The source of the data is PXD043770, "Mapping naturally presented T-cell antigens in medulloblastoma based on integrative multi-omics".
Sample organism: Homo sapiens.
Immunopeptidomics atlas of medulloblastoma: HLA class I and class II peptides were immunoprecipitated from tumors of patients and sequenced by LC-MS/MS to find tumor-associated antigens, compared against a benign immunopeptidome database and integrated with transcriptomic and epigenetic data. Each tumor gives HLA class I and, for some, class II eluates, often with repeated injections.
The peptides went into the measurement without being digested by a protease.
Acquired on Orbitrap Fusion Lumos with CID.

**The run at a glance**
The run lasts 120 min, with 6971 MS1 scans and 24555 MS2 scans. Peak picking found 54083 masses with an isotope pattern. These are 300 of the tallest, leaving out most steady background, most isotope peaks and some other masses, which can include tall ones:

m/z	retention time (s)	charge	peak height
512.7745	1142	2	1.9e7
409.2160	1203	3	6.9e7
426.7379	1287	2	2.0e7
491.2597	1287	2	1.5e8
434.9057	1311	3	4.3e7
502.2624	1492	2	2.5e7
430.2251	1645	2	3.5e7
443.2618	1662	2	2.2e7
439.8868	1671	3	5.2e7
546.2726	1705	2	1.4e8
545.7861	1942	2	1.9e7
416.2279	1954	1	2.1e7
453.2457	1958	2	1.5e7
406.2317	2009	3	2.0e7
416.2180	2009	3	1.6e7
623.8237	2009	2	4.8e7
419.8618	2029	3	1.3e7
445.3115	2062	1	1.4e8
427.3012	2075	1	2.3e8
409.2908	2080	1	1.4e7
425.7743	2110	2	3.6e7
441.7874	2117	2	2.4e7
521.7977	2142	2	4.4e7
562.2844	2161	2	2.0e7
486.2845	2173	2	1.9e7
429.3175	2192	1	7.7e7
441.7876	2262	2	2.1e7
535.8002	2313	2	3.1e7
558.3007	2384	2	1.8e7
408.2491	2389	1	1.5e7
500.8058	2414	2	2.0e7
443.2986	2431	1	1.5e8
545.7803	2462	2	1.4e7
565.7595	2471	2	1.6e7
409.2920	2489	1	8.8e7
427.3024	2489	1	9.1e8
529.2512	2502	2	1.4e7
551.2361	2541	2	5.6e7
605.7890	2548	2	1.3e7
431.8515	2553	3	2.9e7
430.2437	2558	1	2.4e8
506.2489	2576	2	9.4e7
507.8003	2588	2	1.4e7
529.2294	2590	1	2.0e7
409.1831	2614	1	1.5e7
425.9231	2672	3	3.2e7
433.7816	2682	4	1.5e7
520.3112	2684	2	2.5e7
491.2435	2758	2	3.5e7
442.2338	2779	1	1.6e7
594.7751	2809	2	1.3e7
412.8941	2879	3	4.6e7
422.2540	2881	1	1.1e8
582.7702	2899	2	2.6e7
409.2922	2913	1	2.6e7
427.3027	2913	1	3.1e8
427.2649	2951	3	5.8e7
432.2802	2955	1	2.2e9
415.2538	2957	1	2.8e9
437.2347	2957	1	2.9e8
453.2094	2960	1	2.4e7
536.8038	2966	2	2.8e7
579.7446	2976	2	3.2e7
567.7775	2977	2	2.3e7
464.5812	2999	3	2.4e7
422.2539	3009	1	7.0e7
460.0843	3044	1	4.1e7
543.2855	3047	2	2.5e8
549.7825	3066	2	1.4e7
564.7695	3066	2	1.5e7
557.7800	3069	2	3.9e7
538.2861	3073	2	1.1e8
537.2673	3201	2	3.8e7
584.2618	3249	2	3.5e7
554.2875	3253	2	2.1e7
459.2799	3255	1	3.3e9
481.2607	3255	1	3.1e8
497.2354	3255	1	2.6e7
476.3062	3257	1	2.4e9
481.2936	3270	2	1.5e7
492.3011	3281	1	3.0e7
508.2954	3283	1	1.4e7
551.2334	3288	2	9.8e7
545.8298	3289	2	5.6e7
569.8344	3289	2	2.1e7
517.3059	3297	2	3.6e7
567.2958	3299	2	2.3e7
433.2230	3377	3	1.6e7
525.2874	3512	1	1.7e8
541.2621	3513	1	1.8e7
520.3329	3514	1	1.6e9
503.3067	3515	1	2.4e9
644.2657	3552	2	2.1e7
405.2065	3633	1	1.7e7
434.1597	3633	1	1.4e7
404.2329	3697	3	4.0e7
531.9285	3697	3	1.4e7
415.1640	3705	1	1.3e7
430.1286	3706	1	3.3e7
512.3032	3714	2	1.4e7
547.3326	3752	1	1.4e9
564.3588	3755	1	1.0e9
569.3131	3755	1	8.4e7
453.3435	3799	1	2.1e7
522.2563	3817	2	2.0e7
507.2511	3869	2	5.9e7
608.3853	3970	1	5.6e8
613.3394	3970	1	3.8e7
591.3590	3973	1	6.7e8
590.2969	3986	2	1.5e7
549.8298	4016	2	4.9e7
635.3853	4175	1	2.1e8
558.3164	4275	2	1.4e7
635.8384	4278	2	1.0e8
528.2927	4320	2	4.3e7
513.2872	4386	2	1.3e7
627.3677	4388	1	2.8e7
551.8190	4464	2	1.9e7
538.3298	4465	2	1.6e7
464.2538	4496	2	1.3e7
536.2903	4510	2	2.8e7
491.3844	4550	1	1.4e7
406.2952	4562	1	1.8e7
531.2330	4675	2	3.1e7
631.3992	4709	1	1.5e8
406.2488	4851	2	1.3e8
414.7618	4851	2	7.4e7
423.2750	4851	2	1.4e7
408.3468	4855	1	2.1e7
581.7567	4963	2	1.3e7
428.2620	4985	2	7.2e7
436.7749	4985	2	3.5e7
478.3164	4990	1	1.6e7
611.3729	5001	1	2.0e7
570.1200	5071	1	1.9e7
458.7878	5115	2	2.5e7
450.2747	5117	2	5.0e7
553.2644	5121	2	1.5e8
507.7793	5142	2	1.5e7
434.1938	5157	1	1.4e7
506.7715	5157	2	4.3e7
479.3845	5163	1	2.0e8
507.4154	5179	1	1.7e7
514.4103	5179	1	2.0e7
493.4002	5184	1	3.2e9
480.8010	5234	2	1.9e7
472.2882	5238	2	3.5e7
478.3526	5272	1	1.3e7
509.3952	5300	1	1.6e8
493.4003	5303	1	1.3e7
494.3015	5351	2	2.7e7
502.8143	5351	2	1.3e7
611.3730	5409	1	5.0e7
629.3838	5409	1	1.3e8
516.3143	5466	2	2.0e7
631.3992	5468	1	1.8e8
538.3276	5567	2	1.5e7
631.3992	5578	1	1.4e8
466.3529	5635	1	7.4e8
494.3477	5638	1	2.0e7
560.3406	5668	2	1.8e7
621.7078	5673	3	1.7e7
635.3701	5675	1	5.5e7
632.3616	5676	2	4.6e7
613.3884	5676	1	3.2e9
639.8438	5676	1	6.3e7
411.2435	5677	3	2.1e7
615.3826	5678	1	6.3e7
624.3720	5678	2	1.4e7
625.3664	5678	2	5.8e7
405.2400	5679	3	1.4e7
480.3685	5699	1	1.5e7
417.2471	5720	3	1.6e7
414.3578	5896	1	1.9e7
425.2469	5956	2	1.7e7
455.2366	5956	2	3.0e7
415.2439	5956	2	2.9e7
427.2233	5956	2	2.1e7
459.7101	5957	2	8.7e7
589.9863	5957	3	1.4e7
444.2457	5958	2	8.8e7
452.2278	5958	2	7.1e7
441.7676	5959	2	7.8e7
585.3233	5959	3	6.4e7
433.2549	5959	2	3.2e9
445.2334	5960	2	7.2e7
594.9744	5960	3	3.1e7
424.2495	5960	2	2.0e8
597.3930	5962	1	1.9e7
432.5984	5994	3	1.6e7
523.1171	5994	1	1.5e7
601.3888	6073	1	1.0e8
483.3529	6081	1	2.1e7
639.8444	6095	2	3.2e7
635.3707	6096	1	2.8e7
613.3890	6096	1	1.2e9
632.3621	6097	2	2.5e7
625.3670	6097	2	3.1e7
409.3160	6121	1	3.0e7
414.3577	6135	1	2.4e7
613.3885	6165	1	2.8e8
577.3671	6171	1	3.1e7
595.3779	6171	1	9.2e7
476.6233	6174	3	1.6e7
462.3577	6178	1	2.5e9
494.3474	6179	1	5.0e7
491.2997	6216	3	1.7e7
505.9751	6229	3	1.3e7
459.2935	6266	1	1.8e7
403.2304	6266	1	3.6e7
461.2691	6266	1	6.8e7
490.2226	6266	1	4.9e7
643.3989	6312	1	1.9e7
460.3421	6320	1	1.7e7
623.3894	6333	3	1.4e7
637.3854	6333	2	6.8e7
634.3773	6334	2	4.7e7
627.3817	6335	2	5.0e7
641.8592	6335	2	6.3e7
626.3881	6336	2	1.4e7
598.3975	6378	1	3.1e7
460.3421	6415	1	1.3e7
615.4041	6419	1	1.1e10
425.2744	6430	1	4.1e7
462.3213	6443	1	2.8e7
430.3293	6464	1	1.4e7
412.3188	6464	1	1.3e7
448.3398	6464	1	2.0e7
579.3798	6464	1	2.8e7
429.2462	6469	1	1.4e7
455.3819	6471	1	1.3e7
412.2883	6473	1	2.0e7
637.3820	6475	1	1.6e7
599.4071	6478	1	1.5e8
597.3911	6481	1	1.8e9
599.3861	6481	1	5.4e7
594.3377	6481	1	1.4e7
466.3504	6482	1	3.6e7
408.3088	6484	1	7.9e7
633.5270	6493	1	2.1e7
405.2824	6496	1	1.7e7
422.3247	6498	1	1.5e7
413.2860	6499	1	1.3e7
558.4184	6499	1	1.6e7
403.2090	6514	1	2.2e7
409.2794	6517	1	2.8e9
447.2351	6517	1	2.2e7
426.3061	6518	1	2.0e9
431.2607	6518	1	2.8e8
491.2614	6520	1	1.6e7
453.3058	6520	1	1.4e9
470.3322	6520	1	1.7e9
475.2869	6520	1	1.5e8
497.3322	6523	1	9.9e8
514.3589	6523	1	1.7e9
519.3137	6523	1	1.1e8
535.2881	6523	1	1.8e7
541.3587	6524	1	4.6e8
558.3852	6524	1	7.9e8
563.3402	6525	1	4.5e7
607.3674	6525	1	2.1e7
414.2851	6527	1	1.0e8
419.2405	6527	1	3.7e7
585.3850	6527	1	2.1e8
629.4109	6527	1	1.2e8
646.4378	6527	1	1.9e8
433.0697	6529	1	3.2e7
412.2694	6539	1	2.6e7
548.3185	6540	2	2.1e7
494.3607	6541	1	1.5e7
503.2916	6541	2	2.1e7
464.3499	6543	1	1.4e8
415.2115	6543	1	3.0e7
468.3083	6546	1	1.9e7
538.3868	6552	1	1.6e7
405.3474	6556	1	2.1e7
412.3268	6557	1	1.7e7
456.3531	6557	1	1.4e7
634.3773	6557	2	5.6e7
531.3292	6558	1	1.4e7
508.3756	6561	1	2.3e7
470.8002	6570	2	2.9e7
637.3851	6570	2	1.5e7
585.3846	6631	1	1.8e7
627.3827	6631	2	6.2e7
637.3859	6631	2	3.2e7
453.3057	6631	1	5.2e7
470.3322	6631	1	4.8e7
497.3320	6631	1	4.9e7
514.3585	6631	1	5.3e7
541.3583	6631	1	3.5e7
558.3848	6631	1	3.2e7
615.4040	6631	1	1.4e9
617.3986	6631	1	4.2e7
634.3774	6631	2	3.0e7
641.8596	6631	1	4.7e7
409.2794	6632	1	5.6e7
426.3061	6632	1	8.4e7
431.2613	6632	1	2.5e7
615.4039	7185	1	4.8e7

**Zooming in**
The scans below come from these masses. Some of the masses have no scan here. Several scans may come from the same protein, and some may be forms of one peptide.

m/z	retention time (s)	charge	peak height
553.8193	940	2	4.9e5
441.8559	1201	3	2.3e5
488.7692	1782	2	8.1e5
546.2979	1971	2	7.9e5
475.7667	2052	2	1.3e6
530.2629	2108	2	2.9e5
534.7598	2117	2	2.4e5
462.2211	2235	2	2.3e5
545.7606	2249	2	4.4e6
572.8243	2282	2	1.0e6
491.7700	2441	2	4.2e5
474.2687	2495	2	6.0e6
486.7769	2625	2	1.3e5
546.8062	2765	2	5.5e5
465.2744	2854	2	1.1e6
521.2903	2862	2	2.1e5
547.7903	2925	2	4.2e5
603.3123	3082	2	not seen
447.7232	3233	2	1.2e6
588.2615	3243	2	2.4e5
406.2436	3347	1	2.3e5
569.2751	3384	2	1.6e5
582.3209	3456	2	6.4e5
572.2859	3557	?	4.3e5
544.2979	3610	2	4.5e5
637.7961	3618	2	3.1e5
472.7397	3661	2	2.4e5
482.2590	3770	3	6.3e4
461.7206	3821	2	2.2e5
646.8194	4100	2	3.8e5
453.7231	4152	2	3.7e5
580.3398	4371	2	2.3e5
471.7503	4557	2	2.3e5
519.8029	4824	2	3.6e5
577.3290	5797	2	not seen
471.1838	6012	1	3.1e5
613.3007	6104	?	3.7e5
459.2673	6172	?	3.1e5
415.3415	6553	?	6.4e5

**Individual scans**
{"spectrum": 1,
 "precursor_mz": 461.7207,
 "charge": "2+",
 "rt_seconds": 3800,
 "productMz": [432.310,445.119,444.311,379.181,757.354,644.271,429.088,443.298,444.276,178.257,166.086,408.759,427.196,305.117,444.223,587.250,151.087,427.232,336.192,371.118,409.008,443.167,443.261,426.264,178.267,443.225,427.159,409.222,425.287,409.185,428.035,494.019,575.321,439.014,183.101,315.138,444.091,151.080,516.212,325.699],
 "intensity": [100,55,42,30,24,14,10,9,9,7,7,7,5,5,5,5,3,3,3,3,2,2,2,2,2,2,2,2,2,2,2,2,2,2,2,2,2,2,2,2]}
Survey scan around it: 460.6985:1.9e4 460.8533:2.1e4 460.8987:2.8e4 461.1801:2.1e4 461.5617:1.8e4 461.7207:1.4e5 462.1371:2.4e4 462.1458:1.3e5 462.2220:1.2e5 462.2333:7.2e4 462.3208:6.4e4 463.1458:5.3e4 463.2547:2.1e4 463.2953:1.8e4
Proposed sequence: M[+15.9949]EAPAAGLF
Reliability: 99%
Alternative assignments: none close
From: Dolichyl-diphosphooligosaccharide--protein glycosyltransferase subunit 1 (RPN1, P04843)
Peak identities: y1 (166.086), y3 (336.192), y6 (575.321), b5 (516.212), b6 (587.250), b7 (644.271), b8 (757.354)

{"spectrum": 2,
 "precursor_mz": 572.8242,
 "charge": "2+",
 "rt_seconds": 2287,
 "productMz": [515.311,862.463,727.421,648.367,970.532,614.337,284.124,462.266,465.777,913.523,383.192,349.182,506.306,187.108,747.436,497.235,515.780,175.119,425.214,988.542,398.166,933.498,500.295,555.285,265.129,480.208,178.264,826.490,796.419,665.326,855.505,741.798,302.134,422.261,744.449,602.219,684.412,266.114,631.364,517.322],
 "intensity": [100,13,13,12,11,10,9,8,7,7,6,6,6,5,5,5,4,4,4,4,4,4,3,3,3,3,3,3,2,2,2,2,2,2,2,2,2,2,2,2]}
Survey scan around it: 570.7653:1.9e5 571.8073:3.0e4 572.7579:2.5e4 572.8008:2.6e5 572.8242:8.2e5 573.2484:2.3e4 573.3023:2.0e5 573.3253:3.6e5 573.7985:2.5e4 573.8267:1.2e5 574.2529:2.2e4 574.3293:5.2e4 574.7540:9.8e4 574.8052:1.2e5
Proposed sequence: DVSVLNSVRR
Reliability: 99%
Alternative assignments: none close
From: Cadherin-5 (CDH5, P33151)
Peak identities: y1 (175.119), y4 (517.322), y5 (631.364), y6 (744.449), y7 2+ (422.261), y8 2+ (465.777), y9 2+ (515.311), b3 (302.134), b9 (970.532), y4-NH3 (500.295), y5-NH3 (614.337), y6-NH3 (727.421), y7-NH3 (826.490), y8-NH3 (913.523), y9-H2O 2+ (506.306), b3-H2O (284.124), b4-H2O (383.192), b8-H2O (796.419), a2 (187.108)

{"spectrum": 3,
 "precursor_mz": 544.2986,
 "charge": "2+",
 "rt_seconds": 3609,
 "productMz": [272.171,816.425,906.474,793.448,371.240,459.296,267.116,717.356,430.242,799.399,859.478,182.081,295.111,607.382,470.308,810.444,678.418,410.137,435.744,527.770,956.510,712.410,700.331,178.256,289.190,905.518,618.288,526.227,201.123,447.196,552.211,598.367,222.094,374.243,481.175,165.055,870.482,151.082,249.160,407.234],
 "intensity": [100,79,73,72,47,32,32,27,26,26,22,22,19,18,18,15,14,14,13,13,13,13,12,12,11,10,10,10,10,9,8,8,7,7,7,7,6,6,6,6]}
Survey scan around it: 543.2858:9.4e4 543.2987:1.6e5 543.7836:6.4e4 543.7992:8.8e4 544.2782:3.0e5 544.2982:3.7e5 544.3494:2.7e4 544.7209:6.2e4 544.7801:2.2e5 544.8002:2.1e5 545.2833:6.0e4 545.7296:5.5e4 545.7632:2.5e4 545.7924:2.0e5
Proposed sequence: DIFNQVVPR
Reliability: 99%
Alternative assignments: none close
From: NAD-dependent protein deacetylase sirtuin-1 (SIRT1, Q96EB6)
Peak identities: y2 (272.171), y3 (371.240), y4 (470.308), y5 (598.367), y6 (712.410), y7 (859.478), y7 2+ (430.242), b5 (618.288), b6 (717.356), b7 (816.425), b6-NH3 (700.331), b7-NH3 (799.399), a2 (201.123)
Apparently also in the isolation window: MYDAAKLLY, charge 2, m/z 544.28; its peaks: y1 (182.081), b2 (295.111), b3 (410.137), b4 (481.175), b5 (552.211), y5 (607.382), y6 (678.418), y7 (793.448), b8 (906.474), y8 (956.510)

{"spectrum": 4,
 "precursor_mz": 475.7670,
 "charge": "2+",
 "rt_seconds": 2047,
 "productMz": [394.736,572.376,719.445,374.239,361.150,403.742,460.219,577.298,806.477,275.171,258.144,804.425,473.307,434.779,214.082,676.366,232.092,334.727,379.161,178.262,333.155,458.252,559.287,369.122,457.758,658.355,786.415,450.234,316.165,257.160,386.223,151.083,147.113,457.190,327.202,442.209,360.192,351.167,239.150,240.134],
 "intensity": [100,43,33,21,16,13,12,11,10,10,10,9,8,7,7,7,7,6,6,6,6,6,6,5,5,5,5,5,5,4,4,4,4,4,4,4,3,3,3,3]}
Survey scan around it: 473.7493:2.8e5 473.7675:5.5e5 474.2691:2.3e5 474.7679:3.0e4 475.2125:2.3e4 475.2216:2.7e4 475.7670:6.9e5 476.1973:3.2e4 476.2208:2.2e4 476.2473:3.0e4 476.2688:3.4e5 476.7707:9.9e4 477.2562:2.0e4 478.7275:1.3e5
Proposed sequence: SGSFVVVQK
Reliability: 99%
Alternative assignments: none close
From: Heterochromatin protein 1-binding protein 3 (HP1BP3, Q5SSJ5)
Peak identities: y1 (147.113), y2 (275.171), y3 (374.239), y4 (473.307), y5 (572.376), y6 (719.445), y7 (806.477), y7 2+ (403.742), b3 (232.092), b4 (379.161), b6 (577.298), b7 (676.366), b8 (804.425), y2-H2O (257.160), y2-NH3 (258.144), y7-H2O 2+ (394.736), b3-H2O (214.082), b4-H2O (361.150), b5-H2O (460.219), b6-H2O (559.287), b7-H2O (658.355), b8-H2O (786.415), a4 (351.167), internal VVQ (327.202)

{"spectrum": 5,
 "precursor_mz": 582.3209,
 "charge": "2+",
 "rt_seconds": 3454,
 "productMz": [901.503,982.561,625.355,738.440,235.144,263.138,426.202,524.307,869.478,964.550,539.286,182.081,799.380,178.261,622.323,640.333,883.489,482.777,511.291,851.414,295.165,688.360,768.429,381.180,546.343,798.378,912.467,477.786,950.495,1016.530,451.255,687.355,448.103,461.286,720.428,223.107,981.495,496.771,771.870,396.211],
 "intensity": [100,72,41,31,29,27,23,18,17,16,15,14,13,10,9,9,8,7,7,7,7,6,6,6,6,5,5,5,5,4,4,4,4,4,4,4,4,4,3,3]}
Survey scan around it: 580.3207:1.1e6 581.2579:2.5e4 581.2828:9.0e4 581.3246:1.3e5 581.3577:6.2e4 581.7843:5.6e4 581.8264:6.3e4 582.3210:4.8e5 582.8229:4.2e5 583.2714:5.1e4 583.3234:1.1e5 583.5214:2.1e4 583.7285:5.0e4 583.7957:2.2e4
Proposed sequence: VYYLTKTLY
Reliability: 99%
Alternative assignments: none close
From: Ras-interacting protein 1 (RASIP1, Q5U651)
Peak identities: y1 (182.081), y2 (295.165), y3 (396.211), y4 (524.307), y5 (625.355), y6 (738.440), y7 (901.503), y7 2+ (451.255), b2 (263.138), b3 (426.202), b4 (539.286), b5 (640.333), b6 (768.429), b7 (869.478), b8 (982.561), y6-H2O (720.428), y7-H2O (883.489), b5-H2O (622.323), b8-H2O (964.550), b8-H2O 2+ (482.777), a2 (235.144), a4 (511.291)

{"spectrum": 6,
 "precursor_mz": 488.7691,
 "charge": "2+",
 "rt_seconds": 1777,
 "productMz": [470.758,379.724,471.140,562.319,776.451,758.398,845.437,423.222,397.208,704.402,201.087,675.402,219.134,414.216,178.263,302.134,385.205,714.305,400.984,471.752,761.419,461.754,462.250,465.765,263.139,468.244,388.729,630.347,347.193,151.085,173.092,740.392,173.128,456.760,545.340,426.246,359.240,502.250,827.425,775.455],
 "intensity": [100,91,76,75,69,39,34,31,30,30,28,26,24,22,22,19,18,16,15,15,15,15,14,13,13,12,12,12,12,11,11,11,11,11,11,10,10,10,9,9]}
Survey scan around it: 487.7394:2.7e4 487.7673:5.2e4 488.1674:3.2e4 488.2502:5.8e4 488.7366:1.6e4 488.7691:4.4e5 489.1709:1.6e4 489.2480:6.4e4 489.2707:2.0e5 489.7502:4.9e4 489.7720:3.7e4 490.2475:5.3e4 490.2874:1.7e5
Proposed sequence: AETLSKQSI
Reliability: 99%
Alternative assignments: none close
From: NADPH oxidase 2 (CYBB, P04839)
Peak identities: y2 (219.134), y3 (347.193), y5 (562.319), y6 (675.402), y7 (776.451), y7 2+ (388.729), b2 (201.087), b3 (302.134), b5 (502.250), b6 (630.347), b7 (758.398), b8 (845.437), b8 2+ (423.222), y7-H2O 2+ (379.724), b4-H2O (397.208), b7-H2O (740.392), b8-H2O (827.425), b8-H2O 2+ (414.216), a2 (173.092)

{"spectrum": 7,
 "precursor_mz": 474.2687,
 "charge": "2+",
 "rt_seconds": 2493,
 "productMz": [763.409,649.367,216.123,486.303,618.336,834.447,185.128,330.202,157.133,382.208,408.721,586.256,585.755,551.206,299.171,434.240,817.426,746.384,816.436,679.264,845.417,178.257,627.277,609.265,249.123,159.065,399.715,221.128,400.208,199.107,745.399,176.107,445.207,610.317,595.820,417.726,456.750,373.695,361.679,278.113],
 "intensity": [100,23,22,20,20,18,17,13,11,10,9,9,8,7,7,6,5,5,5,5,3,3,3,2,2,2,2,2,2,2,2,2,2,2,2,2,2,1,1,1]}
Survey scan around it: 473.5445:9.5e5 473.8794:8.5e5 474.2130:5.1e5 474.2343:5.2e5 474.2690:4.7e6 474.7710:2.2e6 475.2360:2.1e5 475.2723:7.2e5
Proposed sequence: IANYRPTL
Reliability: 99%
Alternative assignments: none close
From: Spectrin beta chain, non-erythrocytic 1 (SPTBN1, Q01082)
Peak identities: y3 (330.202), y4 (486.303), y5 (649.367), y6 (763.409), y6 2+ (382.208), y7 (834.447), y7 2+ (417.726), b2 (185.128), b3 (299.171), b5 (618.336), b7 (816.436), b7 2+ (408.721), y6-H2O (745.399), y6-NH3 (746.384), y6-NH3 2+ (373.695), y7-NH3 (817.426), b4-NH3 (445.207), b7-H2O 2+ (399.715), b7-NH3 2+ (400.208), a2 (157.133), internal PT (199.107), internal NY (278.113)

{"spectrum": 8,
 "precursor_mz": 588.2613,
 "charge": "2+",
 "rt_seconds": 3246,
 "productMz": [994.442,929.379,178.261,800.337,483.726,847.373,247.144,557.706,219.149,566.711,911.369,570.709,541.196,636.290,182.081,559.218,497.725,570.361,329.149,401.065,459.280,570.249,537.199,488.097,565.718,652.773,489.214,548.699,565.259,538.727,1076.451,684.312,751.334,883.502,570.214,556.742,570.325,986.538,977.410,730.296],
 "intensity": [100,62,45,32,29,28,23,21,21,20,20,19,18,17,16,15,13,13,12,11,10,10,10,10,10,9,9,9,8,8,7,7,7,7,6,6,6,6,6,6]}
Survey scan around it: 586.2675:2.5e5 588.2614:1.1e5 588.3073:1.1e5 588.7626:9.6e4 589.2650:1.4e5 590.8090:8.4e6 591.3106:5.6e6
Proposed sequence: VFEGNHYFY
Reliability: 99%
Alternative assignments: none close
From: Dolichyl-diphosphooligosaccharide--protein glycosyltransferase subunit 1 (RPN1, P04843)
Peak identities: y1 (182.081), y2 (329.149), y6 (800.337), y7 (929.379), y8 (1076.451), y8 2+ (538.727), b2 (247.144), b6 (684.312), b7 (847.373), b8 (994.442), b8 2+ (497.725), y7-H2O (911.369), b8-NH3 (977.410), b8-NH3 2+ (489.214), a2 (219.149)

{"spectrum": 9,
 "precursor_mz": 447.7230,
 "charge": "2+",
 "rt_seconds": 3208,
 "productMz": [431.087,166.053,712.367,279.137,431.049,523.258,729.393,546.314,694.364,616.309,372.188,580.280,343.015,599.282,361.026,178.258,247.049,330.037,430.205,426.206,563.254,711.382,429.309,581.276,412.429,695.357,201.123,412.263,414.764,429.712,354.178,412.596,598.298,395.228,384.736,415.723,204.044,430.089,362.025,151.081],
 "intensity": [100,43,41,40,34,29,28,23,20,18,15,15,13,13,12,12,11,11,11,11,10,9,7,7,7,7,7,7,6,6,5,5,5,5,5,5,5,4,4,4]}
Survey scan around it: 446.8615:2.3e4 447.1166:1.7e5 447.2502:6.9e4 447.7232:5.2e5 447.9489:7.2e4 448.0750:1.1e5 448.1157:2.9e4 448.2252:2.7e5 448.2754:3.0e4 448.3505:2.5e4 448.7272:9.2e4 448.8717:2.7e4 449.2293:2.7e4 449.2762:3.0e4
Proposed sequence: VTNGPFIM[+15.9949]
Reliability: 99%
Alternative assignments: none close
From: Polypyrimidine tract-binding protein 1 (PTBP1, P26599)
Peak identities: y1 (166.053), y2 (279.137), y3 (426.206), y4 (523.258), y5 (580.280), b2 (201.123), b4 (372.188), b6 (616.309), b7 (729.393), b4-H2O (354.178), b6-H2O (598.298), b6-NH3 (599.282), b7-H2O (711.382), b7-NH3 (712.367), parent-CH4SO 2+ (415.723)

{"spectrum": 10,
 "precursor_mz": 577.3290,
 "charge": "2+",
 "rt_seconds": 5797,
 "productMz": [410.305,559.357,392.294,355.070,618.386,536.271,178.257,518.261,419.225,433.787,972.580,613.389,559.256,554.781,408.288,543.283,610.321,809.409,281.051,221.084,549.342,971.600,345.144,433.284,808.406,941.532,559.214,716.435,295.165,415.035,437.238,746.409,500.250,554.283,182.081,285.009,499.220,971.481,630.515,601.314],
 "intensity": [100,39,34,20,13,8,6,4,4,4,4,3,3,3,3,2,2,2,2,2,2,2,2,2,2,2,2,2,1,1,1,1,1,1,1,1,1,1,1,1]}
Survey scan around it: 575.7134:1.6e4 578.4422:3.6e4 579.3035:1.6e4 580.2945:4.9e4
Proposed sequence: SFTSLPILLY
Reliability: 90%
Alternative assignments: none close
From: Phospholipid-transporting ATPase IH (ATP11A, P98196)
Peak identities: y1 (182.081), y2 (295.165), y5 (618.386), b5 (536.271), b7 (746.409), b9 (972.580), b5-H2O (518.261)

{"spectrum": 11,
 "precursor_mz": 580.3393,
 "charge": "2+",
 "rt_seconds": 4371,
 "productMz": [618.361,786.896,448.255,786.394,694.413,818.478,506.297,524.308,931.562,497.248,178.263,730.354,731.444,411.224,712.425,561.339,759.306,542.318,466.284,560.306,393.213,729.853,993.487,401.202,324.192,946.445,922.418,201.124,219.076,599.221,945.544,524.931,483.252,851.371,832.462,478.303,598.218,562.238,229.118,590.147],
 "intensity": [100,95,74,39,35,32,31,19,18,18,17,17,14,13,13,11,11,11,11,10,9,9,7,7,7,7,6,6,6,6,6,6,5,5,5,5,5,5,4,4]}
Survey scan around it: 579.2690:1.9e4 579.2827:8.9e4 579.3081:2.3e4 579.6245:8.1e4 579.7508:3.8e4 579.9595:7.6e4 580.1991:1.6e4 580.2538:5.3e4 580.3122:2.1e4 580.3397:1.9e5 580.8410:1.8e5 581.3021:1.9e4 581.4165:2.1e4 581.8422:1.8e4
Proposed sequence: EVISLGLPFGK
Reliability: 99%
Alternative assignments: none close
From: Polypyrimidine tract-binding protein 1 (PTBP1, P26599)
Peak identities: y4 (448.255), y5 (561.339), y6 (618.361), y7 (731.444), y8 (818.478), y9 (931.562), y9 2+ (466.284), b2 (229.118), b5 (542.318), b7 (712.425), b3-H2O (324.192), b4-H2O (411.224), b5-H2O (524.308), b7-H2O (694.413), a2 (201.124)

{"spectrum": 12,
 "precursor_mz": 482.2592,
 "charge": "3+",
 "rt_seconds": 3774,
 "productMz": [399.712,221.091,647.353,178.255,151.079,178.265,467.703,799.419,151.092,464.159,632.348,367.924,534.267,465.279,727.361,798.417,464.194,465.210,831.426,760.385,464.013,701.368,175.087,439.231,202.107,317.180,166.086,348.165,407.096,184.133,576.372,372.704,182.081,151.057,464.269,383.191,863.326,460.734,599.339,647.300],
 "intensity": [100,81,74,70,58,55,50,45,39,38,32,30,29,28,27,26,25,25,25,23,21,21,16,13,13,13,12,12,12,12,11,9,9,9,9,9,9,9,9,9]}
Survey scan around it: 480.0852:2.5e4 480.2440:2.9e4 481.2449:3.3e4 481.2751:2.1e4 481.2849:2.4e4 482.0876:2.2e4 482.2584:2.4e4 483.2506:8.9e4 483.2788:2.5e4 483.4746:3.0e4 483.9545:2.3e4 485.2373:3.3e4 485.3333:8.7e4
Proposed sequence: RVYDIPPKFFY
Reliability: 90%
Alternative assignments: none close
From: NADPH oxidase 2 (CYBB, P04839)
Peak identities: y1 (182.081), y5 (701.368), y6 (798.417), y6 2+ (399.712), b4 (534.267), b5 (647.353), b6 2+ (372.704), b10 2+ (632.348)

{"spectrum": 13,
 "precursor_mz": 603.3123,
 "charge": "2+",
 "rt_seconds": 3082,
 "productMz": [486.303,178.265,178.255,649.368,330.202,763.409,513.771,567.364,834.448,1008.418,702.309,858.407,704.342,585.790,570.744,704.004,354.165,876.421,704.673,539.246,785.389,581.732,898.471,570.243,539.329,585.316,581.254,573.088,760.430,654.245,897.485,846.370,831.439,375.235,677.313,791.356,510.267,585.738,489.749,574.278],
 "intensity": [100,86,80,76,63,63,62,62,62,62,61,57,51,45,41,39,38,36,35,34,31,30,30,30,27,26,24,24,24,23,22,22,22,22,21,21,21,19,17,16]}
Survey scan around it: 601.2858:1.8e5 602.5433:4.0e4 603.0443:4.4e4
Compared with scan 7, the neutral mass is about 258.09 Da heavier. The peaks in common include scan 7's y3, y4, y5, y6 and y7. Shifted by that mass: that scan's b5 to 876.421 (b7 here).
Proposed sequence: EEIANYRPTL
Reliability: 99%
Alternative assignments: none close
From: Spectrin beta chain, non-erythrocytic 1 (SPTBN1, Q01082)
Peak identities: y3 (330.202), y4 (486.303), y5 (649.368), y6 (763.409), y7 (834.448), b7 (876.421), b3-H2O (354.165), b5-H2O (539.246), b6-H2O (702.309), b7-H2O (858.407)

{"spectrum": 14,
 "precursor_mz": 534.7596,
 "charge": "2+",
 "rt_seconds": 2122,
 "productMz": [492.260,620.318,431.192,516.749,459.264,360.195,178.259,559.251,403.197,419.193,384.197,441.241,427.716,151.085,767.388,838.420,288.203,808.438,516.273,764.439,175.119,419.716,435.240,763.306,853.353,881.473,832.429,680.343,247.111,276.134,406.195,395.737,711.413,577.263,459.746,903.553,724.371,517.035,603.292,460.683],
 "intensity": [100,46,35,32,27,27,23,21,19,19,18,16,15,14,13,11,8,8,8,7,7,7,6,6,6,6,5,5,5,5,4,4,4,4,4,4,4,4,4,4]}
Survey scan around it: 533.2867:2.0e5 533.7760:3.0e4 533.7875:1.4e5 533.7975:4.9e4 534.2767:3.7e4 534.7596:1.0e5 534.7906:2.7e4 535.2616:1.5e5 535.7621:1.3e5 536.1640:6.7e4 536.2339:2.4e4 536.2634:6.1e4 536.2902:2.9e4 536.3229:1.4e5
Proposed sequence: ETAFQGM[+15.9949]LR
Reliability: 99%
Alternative assignments: none close
From: Induced myeloid leukemia cell differentiation protein Mcl-1 (MCL1, Q07820)
Peak identities: y1 (175.119), y2 (288.203), y3 (435.240), y4 (492.260), y5 (620.318), y6 (767.388), y6 2+ (384.197), y7 (838.420), y7 2+ (419.716), b5 (577.263), y5-NH3 (603.292), b4-H2O (431.192), b5-H2O (559.251), b7-H2O (763.306), internal FQ (276.134)

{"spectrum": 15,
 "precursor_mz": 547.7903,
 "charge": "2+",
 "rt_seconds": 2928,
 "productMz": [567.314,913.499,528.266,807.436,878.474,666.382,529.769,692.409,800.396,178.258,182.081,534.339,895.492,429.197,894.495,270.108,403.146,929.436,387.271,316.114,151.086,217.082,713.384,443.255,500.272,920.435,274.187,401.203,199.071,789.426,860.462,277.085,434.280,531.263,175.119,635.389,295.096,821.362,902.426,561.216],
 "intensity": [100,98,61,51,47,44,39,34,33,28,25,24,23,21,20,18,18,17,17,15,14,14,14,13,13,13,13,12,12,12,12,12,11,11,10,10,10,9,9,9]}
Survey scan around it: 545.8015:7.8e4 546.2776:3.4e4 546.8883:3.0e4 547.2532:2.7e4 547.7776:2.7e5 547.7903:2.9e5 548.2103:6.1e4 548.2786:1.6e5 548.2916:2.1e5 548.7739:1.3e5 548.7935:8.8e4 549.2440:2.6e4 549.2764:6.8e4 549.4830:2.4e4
Proposed sequence: AEDLVGKSLY
Reliability: 99%
Alternative assignments: none close
From: Complement C3 (C3, P01024)
Peak identities: y1 (182.081), y5 (567.314), y6 (666.382), y8 (894.495), b3 (316.114), b4 (429.197), b5 (528.266), b7 (713.384), b9 (913.499), b9-H2O (895.492), a4 (401.203), a5 (500.272)
Apparently also in the isolation window: DTADGTFLVR, charge 2, m/z 547.78; its peaks: y1 (175.119), b2 (217.082), y2 (274.187), y3 (387.271), b4 (403.146), y4 (534.339), b6 (561.216), y5 (635.389), y6 (692.409), y7 (807.436), b8 (821.362), y8 (878.474), b9 (920.435)

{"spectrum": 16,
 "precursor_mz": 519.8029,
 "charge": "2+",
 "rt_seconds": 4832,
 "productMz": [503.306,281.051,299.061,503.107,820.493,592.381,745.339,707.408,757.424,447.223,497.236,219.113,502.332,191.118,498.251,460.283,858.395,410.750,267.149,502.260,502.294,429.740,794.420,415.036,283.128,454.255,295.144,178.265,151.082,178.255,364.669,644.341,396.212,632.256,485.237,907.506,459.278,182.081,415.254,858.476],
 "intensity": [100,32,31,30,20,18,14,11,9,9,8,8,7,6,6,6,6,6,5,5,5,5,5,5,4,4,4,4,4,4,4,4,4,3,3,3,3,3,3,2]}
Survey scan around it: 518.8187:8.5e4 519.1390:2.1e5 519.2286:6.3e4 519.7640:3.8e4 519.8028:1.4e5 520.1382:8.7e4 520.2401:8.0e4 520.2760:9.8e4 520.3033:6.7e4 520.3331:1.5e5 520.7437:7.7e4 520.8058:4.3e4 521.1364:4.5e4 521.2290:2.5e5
Proposed sequence: FAIDPHLLL
Reliability: 99%
Alternative assignments: none close
From: Sister chromatid cohesion protein PDS5 homolog A (PDS5A, Q29RF7)
Peak identities: y5 (592.381), y6 (707.408), y7 (820.493), y7 2+ (410.750), b2 (219.113), b4 (447.223), b7 (794.420), b8 (907.506), b8 2+ (454.255), a2 (191.118)

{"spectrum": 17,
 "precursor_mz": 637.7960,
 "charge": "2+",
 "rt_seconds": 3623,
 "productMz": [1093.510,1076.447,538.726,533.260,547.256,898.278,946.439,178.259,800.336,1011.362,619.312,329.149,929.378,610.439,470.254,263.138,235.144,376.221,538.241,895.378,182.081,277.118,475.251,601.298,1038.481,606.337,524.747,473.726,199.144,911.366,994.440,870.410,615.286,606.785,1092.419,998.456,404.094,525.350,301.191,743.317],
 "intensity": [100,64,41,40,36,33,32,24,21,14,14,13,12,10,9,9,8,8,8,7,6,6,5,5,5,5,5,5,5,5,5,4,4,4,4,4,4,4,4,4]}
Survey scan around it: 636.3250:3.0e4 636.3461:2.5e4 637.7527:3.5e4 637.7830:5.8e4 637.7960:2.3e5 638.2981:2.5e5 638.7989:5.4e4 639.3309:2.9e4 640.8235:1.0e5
Compared with scan 8, this peptide measures about 99.07 Da heavier. Shared peaks include scan 8's y1, y2, y6, y7, y8 and y8 2+. Shifted by that mass, divided by the ion's charge: that scan's b7 to 946.439 (b8 here), b8 to 1093.510 (b9 here), b8 2+ to 547.256 (b9 2+ here).
Proposed sequence: VVFEGNHYFY
Reliability: 99%
Alternative assignments: none close
From: Dolichyl-diphosphooligosaccharide--protein glycosyltransferase subunit 1 (RPN1, P04843)
Peak identities: y1 (182.081), y2 (329.149), y5 (743.317), y6 (800.336), y7 (929.378), y8 (1076.447), y8 2+ (538.726), b2 (199.144), b4 (475.251), b8 (946.439), b8 2+ (473.726), b9 (1093.510), b9 2+ (547.256), y7-H2O (911.366), internal FE (277.118)

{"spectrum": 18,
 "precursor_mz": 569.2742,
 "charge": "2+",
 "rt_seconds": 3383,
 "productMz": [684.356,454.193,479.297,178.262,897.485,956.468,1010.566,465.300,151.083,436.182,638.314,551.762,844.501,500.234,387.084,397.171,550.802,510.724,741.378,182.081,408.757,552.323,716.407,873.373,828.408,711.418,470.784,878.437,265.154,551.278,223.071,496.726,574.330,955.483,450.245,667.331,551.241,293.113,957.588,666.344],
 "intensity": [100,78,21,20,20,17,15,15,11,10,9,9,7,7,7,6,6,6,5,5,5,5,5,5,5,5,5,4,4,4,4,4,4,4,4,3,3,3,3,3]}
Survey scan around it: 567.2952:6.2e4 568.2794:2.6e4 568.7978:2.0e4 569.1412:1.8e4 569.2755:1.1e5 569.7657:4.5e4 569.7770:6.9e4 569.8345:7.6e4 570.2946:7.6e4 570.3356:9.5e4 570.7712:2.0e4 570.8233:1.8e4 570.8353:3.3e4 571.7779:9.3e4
Proposed sequence: QELEALGSQY
Reliability: 99%
Alternative assignments: none close
From: T-complex protein 11-like protein 2 (TCP11L2, Q8N4U5)
Peak identities: y1 (182.081), y3 (397.171), y4 (454.193), y6 (638.314), b4 (500.234), b6 (684.356), b7 (741.378), b8 (828.408), b9 (956.468), y2-NH3 (293.113), y4-H2O (436.182), b6-H2O (666.344), b6-NH3 (667.331)
Apparently also in the isolation window: KIADRFLLY, charge 2, m/z 569.83; its peaks: y5 (711.418), b7 (844.501), y7 (897.485), b8 (957.588), y8 (1010.566)

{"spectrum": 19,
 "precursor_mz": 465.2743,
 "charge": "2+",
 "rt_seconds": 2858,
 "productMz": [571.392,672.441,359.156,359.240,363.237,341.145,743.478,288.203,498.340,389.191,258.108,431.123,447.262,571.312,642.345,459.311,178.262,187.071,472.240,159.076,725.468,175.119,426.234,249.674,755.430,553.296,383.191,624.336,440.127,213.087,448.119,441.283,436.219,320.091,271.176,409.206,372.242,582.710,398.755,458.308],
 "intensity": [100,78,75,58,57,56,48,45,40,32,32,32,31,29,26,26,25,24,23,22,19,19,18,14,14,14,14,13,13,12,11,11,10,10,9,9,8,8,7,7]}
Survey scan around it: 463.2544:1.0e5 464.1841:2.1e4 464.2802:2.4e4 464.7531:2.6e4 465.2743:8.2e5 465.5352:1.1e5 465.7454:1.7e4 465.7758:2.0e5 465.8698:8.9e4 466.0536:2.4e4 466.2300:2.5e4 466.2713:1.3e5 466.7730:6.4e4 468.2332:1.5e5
Proposed sequence: DAATIVALR
Reliability: 99%
Alternative assignments: none close
From: Nucleus accumbens-associated protein 2 (NACC2, Q96BF6)
Peak identities: y1 (175.119), y2 (288.203), y3 (359.240), y4 (458.308), y5 (571.392), y6 (672.441), y7 (743.478), y7 2+ (372.242), b2 (187.071), b3 (258.108), b4 (359.156), b5 (472.240), b6 (571.312), b7 (642.345), b8 (755.430), y2-NH3 (271.176), y4-NH3 (441.283), y7-H2O (725.468), y7-H2O 2+ (363.237), y8-H2O 2+ (398.755), b4-H2O (341.145), b6-H2O (553.296), b7-H2O (624.336), a2 (159.076)

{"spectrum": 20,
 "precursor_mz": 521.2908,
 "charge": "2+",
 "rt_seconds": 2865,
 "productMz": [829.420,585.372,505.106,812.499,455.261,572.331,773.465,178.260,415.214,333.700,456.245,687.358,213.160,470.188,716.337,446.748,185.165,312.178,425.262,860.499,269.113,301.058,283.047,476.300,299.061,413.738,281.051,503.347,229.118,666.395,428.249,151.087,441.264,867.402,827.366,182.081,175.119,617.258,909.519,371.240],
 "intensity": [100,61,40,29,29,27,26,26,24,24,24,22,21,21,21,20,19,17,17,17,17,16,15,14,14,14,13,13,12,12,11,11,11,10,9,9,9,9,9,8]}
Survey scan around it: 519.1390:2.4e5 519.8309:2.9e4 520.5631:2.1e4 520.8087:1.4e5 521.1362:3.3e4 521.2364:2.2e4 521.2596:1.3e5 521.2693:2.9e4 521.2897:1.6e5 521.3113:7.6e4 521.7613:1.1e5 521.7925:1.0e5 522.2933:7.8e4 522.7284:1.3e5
Proposed sequence: IVLGRAYSY
Reliability: 99%
Alternative assignments: none close
From: Transmembrane protein 39A (TMEM39A, Q9NV64)
Peak identities: y1 (182.081), y2 (269.113), y6 (716.337), y7 (829.420), y7 2+ (415.214), b2 (213.160), b7 (773.465), b8 (860.499), a2 (185.165)
Apparently also in the isolation window: VENLPRTVI, charge 2, m/z 520.81; its peaks: b2 (229.118), b4 (456.245), y5 (585.372), y7 (812.499), b8 (909.519)

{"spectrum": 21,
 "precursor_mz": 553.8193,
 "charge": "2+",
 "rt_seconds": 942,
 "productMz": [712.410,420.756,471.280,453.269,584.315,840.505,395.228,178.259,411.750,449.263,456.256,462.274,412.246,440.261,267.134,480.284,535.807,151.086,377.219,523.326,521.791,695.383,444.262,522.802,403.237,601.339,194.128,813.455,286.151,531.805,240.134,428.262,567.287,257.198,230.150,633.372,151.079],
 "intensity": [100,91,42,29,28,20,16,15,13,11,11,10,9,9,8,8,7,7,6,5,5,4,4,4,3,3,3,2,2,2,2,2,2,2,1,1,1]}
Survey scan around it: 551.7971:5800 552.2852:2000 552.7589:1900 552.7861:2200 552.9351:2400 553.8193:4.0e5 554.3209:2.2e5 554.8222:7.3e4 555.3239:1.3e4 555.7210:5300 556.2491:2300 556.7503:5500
Proposed sequence: REAVQKKTF
Reliability: 99%
Alternative assignments: none close
From: Spectrin beta chain, non-erythrocytic 1 (SPTBN1, Q01082) (or a close relative)
Peak identities: y2 (267.134), y3 (395.228), y4 (523.326), b2 (286.151), b4 (456.256), b5 (584.315), b6 (712.410), b7 (840.505), b7 2+ (420.756), b8 2+ (471.280), y3-H2O (377.219), y5-H2O (633.372), b5-NH3 (567.287), b6-NH3 (695.383), b7-H2O 2+ (411.750), b7-NH3 2+ (412.246), b8-H2O 2+ (462.274), a4 (428.262), internal KT (230.150), internal KK (257.198)

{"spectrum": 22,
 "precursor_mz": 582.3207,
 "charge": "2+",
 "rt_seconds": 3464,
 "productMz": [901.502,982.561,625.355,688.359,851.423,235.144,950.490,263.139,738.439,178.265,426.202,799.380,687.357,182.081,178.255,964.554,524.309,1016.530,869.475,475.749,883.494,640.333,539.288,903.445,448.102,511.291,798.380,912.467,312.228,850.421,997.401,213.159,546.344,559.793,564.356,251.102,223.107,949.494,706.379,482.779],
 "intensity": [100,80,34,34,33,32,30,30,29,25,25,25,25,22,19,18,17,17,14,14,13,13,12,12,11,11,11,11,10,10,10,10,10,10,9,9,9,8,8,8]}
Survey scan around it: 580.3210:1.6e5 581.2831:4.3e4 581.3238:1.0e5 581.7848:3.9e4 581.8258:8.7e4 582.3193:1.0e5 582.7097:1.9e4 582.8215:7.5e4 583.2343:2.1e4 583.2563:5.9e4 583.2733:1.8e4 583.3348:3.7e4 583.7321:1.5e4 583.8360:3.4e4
The same precursor as scan 5 and at about the same time. The peaks in common include scan 5's b5, b7, b8, y1, y4, y5, y6 and y7.
Proposed sequence: VYYLTKTLY
Reliability: 99%
Alternative assignments: none close
From: Ras-interacting protein 1 (RASIP1, Q5U651)
Peak identities: y1 (182.081), y4 (524.309), y5 (625.355), y6 (738.439), y7 (901.502), b2 (263.139), b3 (426.202), b4 (539.288), b5 (640.333), b7 (869.475), b8 (982.561), y7-H2O (883.494), b8-H2O (964.554), b8-H2O 2+ (482.779), a2 (235.144), a4 (511.291)

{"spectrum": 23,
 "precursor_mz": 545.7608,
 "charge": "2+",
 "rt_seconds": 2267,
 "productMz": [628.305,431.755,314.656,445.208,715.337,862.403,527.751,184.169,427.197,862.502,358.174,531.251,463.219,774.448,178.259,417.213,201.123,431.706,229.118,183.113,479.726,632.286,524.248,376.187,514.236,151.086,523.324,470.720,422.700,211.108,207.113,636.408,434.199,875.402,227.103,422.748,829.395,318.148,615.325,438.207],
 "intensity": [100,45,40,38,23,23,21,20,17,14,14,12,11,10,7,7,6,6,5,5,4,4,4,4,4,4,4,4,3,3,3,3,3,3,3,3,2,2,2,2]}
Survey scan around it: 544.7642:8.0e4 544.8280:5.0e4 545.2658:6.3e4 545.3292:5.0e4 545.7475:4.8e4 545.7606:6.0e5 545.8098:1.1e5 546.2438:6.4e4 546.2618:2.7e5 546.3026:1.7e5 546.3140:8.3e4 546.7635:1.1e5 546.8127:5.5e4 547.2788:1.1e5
Proposed sequence: EVFSPPGSDR
Reliability: 99%
Alternative assignments: none close
From: Collagen alpha-2(VI) chain (COL6A2, P12110)
Peak identities: y4 (434.199), y5 (531.251), y6 (628.305), y6 2+ (314.656), y7 (715.337), y7 2+ (358.174), y8 (862.403), y8 2+ (431.706), b2 (229.118), b3 (376.187), b4 (463.219), y8-H2O 2+ (422.700), b2-H2O (211.108), b4-H2O (445.208), a2 (201.123)

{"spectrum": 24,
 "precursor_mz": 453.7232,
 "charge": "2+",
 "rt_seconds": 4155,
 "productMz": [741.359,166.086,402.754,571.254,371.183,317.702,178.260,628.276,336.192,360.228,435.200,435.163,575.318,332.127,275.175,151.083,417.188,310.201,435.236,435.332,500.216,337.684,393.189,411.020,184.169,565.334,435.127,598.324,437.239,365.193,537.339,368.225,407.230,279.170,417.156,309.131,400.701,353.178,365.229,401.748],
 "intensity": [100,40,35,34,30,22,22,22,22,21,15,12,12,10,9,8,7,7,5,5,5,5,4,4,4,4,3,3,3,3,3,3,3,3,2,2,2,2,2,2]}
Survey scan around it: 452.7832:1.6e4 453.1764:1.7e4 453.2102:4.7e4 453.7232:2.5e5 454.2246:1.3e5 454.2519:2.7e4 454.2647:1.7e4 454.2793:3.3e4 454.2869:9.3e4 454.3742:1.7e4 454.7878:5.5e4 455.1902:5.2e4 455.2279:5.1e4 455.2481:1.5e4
Against scan 1, the neutral mass is about 16.00 Da lighter. Recurring here: scan 1's y1, y3 and y6. Shifted by that mass: scan 1's b5 to 500.216, b6 to 571.254, b7 to 628.276, b8 to 741.359.
Proposed sequence: MEAPAAGLF
Reliability: 99%
Alternative assignments: none close
From: Dolichyl-diphosphooligosaccharide--protein glycosyltransferase subunit 1 (RPN1, P04843)
Peak identities: y1 (166.086), y2 (279.170), y3 (336.192), y4 (407.230), y6 (575.318), b3 (332.127), b5 (500.216), b6 (571.254), b7 (628.276), b8 (741.359)

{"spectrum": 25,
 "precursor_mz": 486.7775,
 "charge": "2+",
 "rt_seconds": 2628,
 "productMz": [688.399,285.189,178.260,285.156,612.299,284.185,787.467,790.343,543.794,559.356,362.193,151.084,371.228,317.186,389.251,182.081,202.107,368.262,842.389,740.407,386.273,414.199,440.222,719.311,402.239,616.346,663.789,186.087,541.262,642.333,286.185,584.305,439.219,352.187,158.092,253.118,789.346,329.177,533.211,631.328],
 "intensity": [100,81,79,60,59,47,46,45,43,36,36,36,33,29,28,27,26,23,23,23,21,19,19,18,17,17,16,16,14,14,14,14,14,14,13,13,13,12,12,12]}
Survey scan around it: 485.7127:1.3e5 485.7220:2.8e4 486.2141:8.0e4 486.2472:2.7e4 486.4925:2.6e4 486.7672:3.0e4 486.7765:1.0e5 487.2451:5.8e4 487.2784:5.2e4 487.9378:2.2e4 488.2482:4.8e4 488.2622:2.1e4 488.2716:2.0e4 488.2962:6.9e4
Proposed sequence: NAVEGLRTL
Reliability: 99%
Alternative assignments: none close
From: Phospholipid-transporting ATPase IH (ATP11A, P98196)
Peak identities: y3 (389.251), y5 (559.356), y6 (688.399), y7 (787.467), b2 (186.087), b3 (285.156), b4 (414.199), b6 (584.305), b7 (740.407), b7-NH3 2+ (362.193), a2 (158.092)
Apparently also in the isolation window: VENPTATEI, charge 2, m/z 487.25; its peaks: b5 (541.262), b6 (612.299), y6 (631.328), b8 (842.389)

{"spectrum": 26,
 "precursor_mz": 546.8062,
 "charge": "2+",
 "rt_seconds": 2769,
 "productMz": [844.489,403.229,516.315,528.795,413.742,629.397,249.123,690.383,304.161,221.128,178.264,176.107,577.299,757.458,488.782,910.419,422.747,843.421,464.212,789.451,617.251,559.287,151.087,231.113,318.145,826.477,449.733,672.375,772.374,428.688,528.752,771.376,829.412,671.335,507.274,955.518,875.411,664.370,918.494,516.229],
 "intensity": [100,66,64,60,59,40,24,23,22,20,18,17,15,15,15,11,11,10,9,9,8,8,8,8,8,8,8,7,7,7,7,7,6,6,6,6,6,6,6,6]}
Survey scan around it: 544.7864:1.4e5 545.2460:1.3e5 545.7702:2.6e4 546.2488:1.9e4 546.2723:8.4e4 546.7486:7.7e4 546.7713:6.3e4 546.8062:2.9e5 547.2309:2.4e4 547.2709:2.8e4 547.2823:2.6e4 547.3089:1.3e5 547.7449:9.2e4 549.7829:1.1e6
Proposed sequence: FTSQLIVER
Reliability: 99%
Alternative assignments: none close
From: Synaptobrevin homolog YKT6 (YKT6, O15498)
Peak identities: y2 (304.161), y3 (403.229), y4 (516.315), y5 (629.397), y6 (757.458), y7 (844.489), y7 2+ (422.747), b2 (249.123), b4 (464.212), b5 (577.299), b6 (690.383), b7 (789.451), b8 (918.494), y7-H2O (826.477), y7-H2O 2+ (413.742), b2-H2O (231.113), b3-H2O (318.145), b5-H2O (559.287), b6-H2O (672.375), a2 (221.128)

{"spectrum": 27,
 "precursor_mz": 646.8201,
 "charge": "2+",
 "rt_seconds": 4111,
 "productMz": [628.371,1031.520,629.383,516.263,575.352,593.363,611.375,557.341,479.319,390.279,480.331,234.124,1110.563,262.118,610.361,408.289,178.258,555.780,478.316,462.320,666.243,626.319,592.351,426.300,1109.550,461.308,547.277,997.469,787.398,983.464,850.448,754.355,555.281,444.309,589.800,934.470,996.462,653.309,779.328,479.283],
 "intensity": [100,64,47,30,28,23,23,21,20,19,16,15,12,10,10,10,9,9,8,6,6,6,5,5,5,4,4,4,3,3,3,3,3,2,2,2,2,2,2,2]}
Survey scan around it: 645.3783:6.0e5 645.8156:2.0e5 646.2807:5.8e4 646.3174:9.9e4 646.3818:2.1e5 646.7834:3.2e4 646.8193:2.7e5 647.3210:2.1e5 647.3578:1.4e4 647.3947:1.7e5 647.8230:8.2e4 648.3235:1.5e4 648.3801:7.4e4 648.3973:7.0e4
Proposed sequence: NFPFFTQTKY
Reliability: 99%
Alternative assignments: none close
From: Cadherin-5 (CDH5, P33151)
Peak identities: y6 (787.398), y7 (934.470), y8 (1031.520), y8 2+ (516.263), y9 2+ (589.800), b2 (262.118), b5 (653.309), b6 (754.355), b8 (983.464), b9-H2O 2+ (547.277), a2 (234.124)

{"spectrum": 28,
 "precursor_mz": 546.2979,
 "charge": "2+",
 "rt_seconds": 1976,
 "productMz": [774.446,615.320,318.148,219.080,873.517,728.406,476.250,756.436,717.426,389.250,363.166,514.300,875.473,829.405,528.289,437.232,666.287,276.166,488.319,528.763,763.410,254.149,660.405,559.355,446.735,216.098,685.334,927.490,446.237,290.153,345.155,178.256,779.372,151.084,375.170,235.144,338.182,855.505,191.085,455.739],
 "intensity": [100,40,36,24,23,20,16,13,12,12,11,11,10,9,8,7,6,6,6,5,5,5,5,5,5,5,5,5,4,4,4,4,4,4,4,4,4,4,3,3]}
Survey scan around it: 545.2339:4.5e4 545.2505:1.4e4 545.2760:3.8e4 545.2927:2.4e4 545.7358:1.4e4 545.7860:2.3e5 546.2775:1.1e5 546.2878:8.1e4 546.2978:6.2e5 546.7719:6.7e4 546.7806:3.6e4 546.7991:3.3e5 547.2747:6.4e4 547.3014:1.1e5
Proposed sequence: M[+15.9949]AENIKLTR
Reliability: 70%
Alternative assignments: SMVPNVGLKF, 15%; something else, 15%
The evidence is split between these peptides.
From: Sister chromatid cohesion protein PDS5 homolog A (PDS5A, Q29RF7), if the peptide is right
Peak identities, assuming the first: y2 (276.166), y3 (389.250), y7 (873.517), b2 (219.080), y7-H2O (855.505), b6-H2O (685.334), a2 (191.085), parent-CH4SO 2+ (514.300)
Apparently also in the isolation window: NTFISPQQR, charge 2, m/z 545.79; its peaks: b2 (216.098), b3 (363.166), b4 (476.250), y4 (528.289), y5 (615.320), y6 (728.406), y7 (875.473)

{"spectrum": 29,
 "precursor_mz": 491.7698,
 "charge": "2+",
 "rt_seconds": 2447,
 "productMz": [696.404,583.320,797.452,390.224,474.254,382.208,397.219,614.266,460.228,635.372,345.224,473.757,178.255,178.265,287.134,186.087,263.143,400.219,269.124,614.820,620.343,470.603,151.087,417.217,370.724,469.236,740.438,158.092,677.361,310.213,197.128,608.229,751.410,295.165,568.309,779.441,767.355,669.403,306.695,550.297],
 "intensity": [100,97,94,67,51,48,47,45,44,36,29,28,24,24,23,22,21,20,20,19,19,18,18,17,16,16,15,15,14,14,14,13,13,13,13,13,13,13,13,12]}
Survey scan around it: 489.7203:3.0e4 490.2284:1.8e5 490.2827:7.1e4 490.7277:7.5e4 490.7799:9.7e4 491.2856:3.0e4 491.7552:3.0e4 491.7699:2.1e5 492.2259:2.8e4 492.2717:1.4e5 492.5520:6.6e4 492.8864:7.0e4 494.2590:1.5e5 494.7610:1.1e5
Proposed sequence: NATLSVHQL
Reliability: 99%
Alternative assignments: none close
From: Tubulin beta chain (TUBB, P07437) (or a close relative)
Peak identities: y3 (397.219), y5 (583.320), y6 (696.404), y7 (797.452), b2 (186.087), b3 (287.134), b4 (400.219), y7-H2O (779.441), y7-H2O 2+ (390.224), b3-H2O (269.124), b4-H2O (382.208), b5-H2O (469.236), b6-H2O (568.309), b8-H2O 2+ (417.217), a2 (158.092)

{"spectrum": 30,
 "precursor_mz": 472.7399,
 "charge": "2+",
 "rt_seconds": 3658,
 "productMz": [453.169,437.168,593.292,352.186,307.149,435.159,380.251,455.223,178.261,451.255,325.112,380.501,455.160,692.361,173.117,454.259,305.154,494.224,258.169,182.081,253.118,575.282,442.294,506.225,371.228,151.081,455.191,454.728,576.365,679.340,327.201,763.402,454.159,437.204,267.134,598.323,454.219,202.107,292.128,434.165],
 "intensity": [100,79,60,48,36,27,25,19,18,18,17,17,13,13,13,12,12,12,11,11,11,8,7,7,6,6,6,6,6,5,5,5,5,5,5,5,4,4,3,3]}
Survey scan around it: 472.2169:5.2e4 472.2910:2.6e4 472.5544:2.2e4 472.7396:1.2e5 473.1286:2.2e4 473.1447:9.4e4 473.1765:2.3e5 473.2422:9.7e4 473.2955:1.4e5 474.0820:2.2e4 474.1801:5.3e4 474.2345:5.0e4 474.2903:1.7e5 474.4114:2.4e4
Proposed sequence: GTSTFVVAY
Reliability: 99%
Alternative assignments: none close
From: Protein FAM210B, mitochondrial (FAM210B, Q96KR6)
Peak identities: y1 (182.081), y2 (253.118), y3 (352.186), y4 (451.255), y5 (598.323), b5 (494.224), b6 (593.292), b7 (692.361), b8 (763.402), b6-H2O (575.282), internal TSTF (437.204)

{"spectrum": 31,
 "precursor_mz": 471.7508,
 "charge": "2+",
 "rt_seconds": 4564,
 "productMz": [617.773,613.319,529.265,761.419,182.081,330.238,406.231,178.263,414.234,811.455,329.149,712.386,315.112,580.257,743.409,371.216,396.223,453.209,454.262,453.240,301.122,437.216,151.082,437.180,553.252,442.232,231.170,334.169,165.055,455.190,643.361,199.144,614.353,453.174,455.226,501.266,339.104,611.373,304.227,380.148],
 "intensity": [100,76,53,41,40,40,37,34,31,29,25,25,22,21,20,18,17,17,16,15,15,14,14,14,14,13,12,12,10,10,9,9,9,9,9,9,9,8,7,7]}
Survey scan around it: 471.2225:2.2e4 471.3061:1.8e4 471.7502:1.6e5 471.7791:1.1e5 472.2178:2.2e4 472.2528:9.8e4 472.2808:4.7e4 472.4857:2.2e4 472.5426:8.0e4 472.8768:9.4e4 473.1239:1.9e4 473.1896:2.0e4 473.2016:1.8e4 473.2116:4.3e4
Proposed sequence: AAASLSLFY
Reliability: 60%
Alternative assignments: NVTVSLFY, 30%; DKVASIFY, 5%
The evidence is split between these peptides.
From: Laminin subunit alpha-5 (LAMA5, O15230), if the peptide is right
Peak identities, assuming the first: y1 (182.081), y2 (329.149), y3 (442.232), y4 (529.265), b5 (414.234), b6 (501.266), b7 (614.353), b8 (761.419), b5-H2O (396.223), b8-H2O (743.409)
Apparently also in the isolation window: SESPIVVVL, charge 2, m/z 471.78; its peaks: y2 (231.170), y3 (330.238), b6 (613.319), b7 (712.386), b8 (811.455)

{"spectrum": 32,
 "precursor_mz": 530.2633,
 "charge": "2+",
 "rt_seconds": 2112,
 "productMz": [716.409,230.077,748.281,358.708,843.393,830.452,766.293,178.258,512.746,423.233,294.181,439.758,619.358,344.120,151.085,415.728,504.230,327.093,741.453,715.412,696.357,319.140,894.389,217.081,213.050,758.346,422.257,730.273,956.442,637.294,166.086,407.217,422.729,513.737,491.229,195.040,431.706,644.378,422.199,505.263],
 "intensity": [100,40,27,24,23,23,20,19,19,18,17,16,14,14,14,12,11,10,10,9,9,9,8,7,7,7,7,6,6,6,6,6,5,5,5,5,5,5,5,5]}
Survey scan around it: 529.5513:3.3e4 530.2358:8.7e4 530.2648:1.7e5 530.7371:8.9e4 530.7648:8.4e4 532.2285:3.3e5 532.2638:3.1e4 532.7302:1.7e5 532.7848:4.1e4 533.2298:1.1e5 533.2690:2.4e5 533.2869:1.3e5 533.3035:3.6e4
Proposed sequence: NDNPPVFTR
Reliability: 99%
Alternative assignments: none close
From: Protocadherin-16 (DCHS1, Q96JQ0)
Peak identities: y3 (423.233), y5 (619.358), y6 (716.409), y6 2+ (358.708), y7 (830.452), y7 2+ (415.728), b2 (230.077), b3 (344.120), b6 (637.294), y7-NH3 2+ (407.217), b2-NH3 (213.050), b3-NH3 (327.093)
Apparently also in the isolation window: SEM[+15.9949]DTSVKF, charge 2, m/z 530.23; its peaks: y1 (166.086), b2 (217.081), y2 (294.181), y6 (696.357), b7 (766.293), y7 (843.393), b8 (894.389)

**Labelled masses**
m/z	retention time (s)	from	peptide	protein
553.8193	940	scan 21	REAVQKKTF	SPTBN1 (or a close relative)
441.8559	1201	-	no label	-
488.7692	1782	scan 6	AETLSKQSI	CYBB
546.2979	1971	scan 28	M[+15.9949]AENIKLTR (uncertain)	PDS5A, if the peptide is right
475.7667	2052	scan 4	SGSFVVVQK	HP1BP3
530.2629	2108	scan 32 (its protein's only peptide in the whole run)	NDNPPVFTR	DCHS1 (rests on one peptide)
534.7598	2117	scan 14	ETAFQGM[+15.9949]LR	MCL1
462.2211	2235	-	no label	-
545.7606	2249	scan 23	EVFSPPGSDR	COL6A2
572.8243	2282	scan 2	DVSVLNSVRR	CDH5
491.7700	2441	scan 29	NATLSVHQL	TUBB (or a close relative)
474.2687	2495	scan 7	IANYRPTL	SPTBN1
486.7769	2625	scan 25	NAVEGLRTL	ATP11A
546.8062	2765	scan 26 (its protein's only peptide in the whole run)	FTSQLIVER	YKT6 (rests on one peptide)
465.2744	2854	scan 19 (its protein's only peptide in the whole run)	DAATIVALR	NACC2 (rests on one peptide)
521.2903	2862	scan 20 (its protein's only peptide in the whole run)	IVLGRAYSY	TMEM39A (rests on one peptide)
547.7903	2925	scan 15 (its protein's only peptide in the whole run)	AEDLVGKSLY	C3 (rests on one peptide)
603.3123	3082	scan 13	EEIANYRPTL	SPTBN1
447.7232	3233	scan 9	VTNGPFIM[+15.9949]	PTBP1
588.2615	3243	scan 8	VFEGNHYFY	RPN1
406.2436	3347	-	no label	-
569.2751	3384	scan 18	QELEALGSQY	TCP11L2
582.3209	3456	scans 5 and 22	VYYLTKTLY	RASIP1
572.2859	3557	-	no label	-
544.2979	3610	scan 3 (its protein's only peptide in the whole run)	DIFNQVVPR	SIRT1 (rests on one peptide)
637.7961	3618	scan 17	VVFEGNHYFY	RPN1
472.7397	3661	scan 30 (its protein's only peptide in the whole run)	GTSTFVVAY	FAM210B (rests on one peptide)
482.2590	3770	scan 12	RVYDIPPKFFY	CYBB
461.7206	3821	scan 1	M[+15.9949]EAPAAGLF	RPN1
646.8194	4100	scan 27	NFPFFTQTKY	CDH5
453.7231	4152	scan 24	MEAPAAGLF	RPN1
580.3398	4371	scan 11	EVISLGLPFGK	PTBP1
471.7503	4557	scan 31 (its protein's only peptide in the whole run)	AAASLSLFY (uncertain)	LAMA5, if the peptide is right (rests on one peptide)
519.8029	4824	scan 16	FAIDPHLLL	PDS5A
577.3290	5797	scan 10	SFTSLPILLY	ATP11A
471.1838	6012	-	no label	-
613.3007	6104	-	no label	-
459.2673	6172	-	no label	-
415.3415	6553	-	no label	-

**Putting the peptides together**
- Scans 1, 8, 17 and 24: 3 peptides of Dolichyl-diphosphooligosaccharide--protein glycosyltransferase subunit 1 (RPN1, P04843). These scans cover residues 1-9 and 154-163 of its 607 residues.
- Scans 2 and 27: 2 peptides of Cadherin-5 (CDH5, P33151). These scans cover residues 254-263 and 659-668 of its 784 residues.
- Scans 6 and 12: 2 peptides of NADPH oxidase 2 (CYBB, P04839). These scans cover residues 31-41 and 543-551 of its 570 residues.
- Scans 7, 13 and 21: 3 peptides of Spectrin beta chain, non-erythrocytic 1 (SPTBN1, Q01082). These scans cover residues 52-60 and 791-800 of its 2364 residues. 1 of the peptides could also come from a close relative.
- Scans 9 and 11: 2 peptides of Polypyrimidine tract-binding protein 1 (PTBP1, P26599). These scans cover residues 24-31 and 74-84 of its 557 residues.
- Scans 10 and 25: 2 peptides of Phospholipid-transporting ATPase IH (ATP11A, P98196). These scans cover residues 601-609 and 923-932 of its 1134 residues.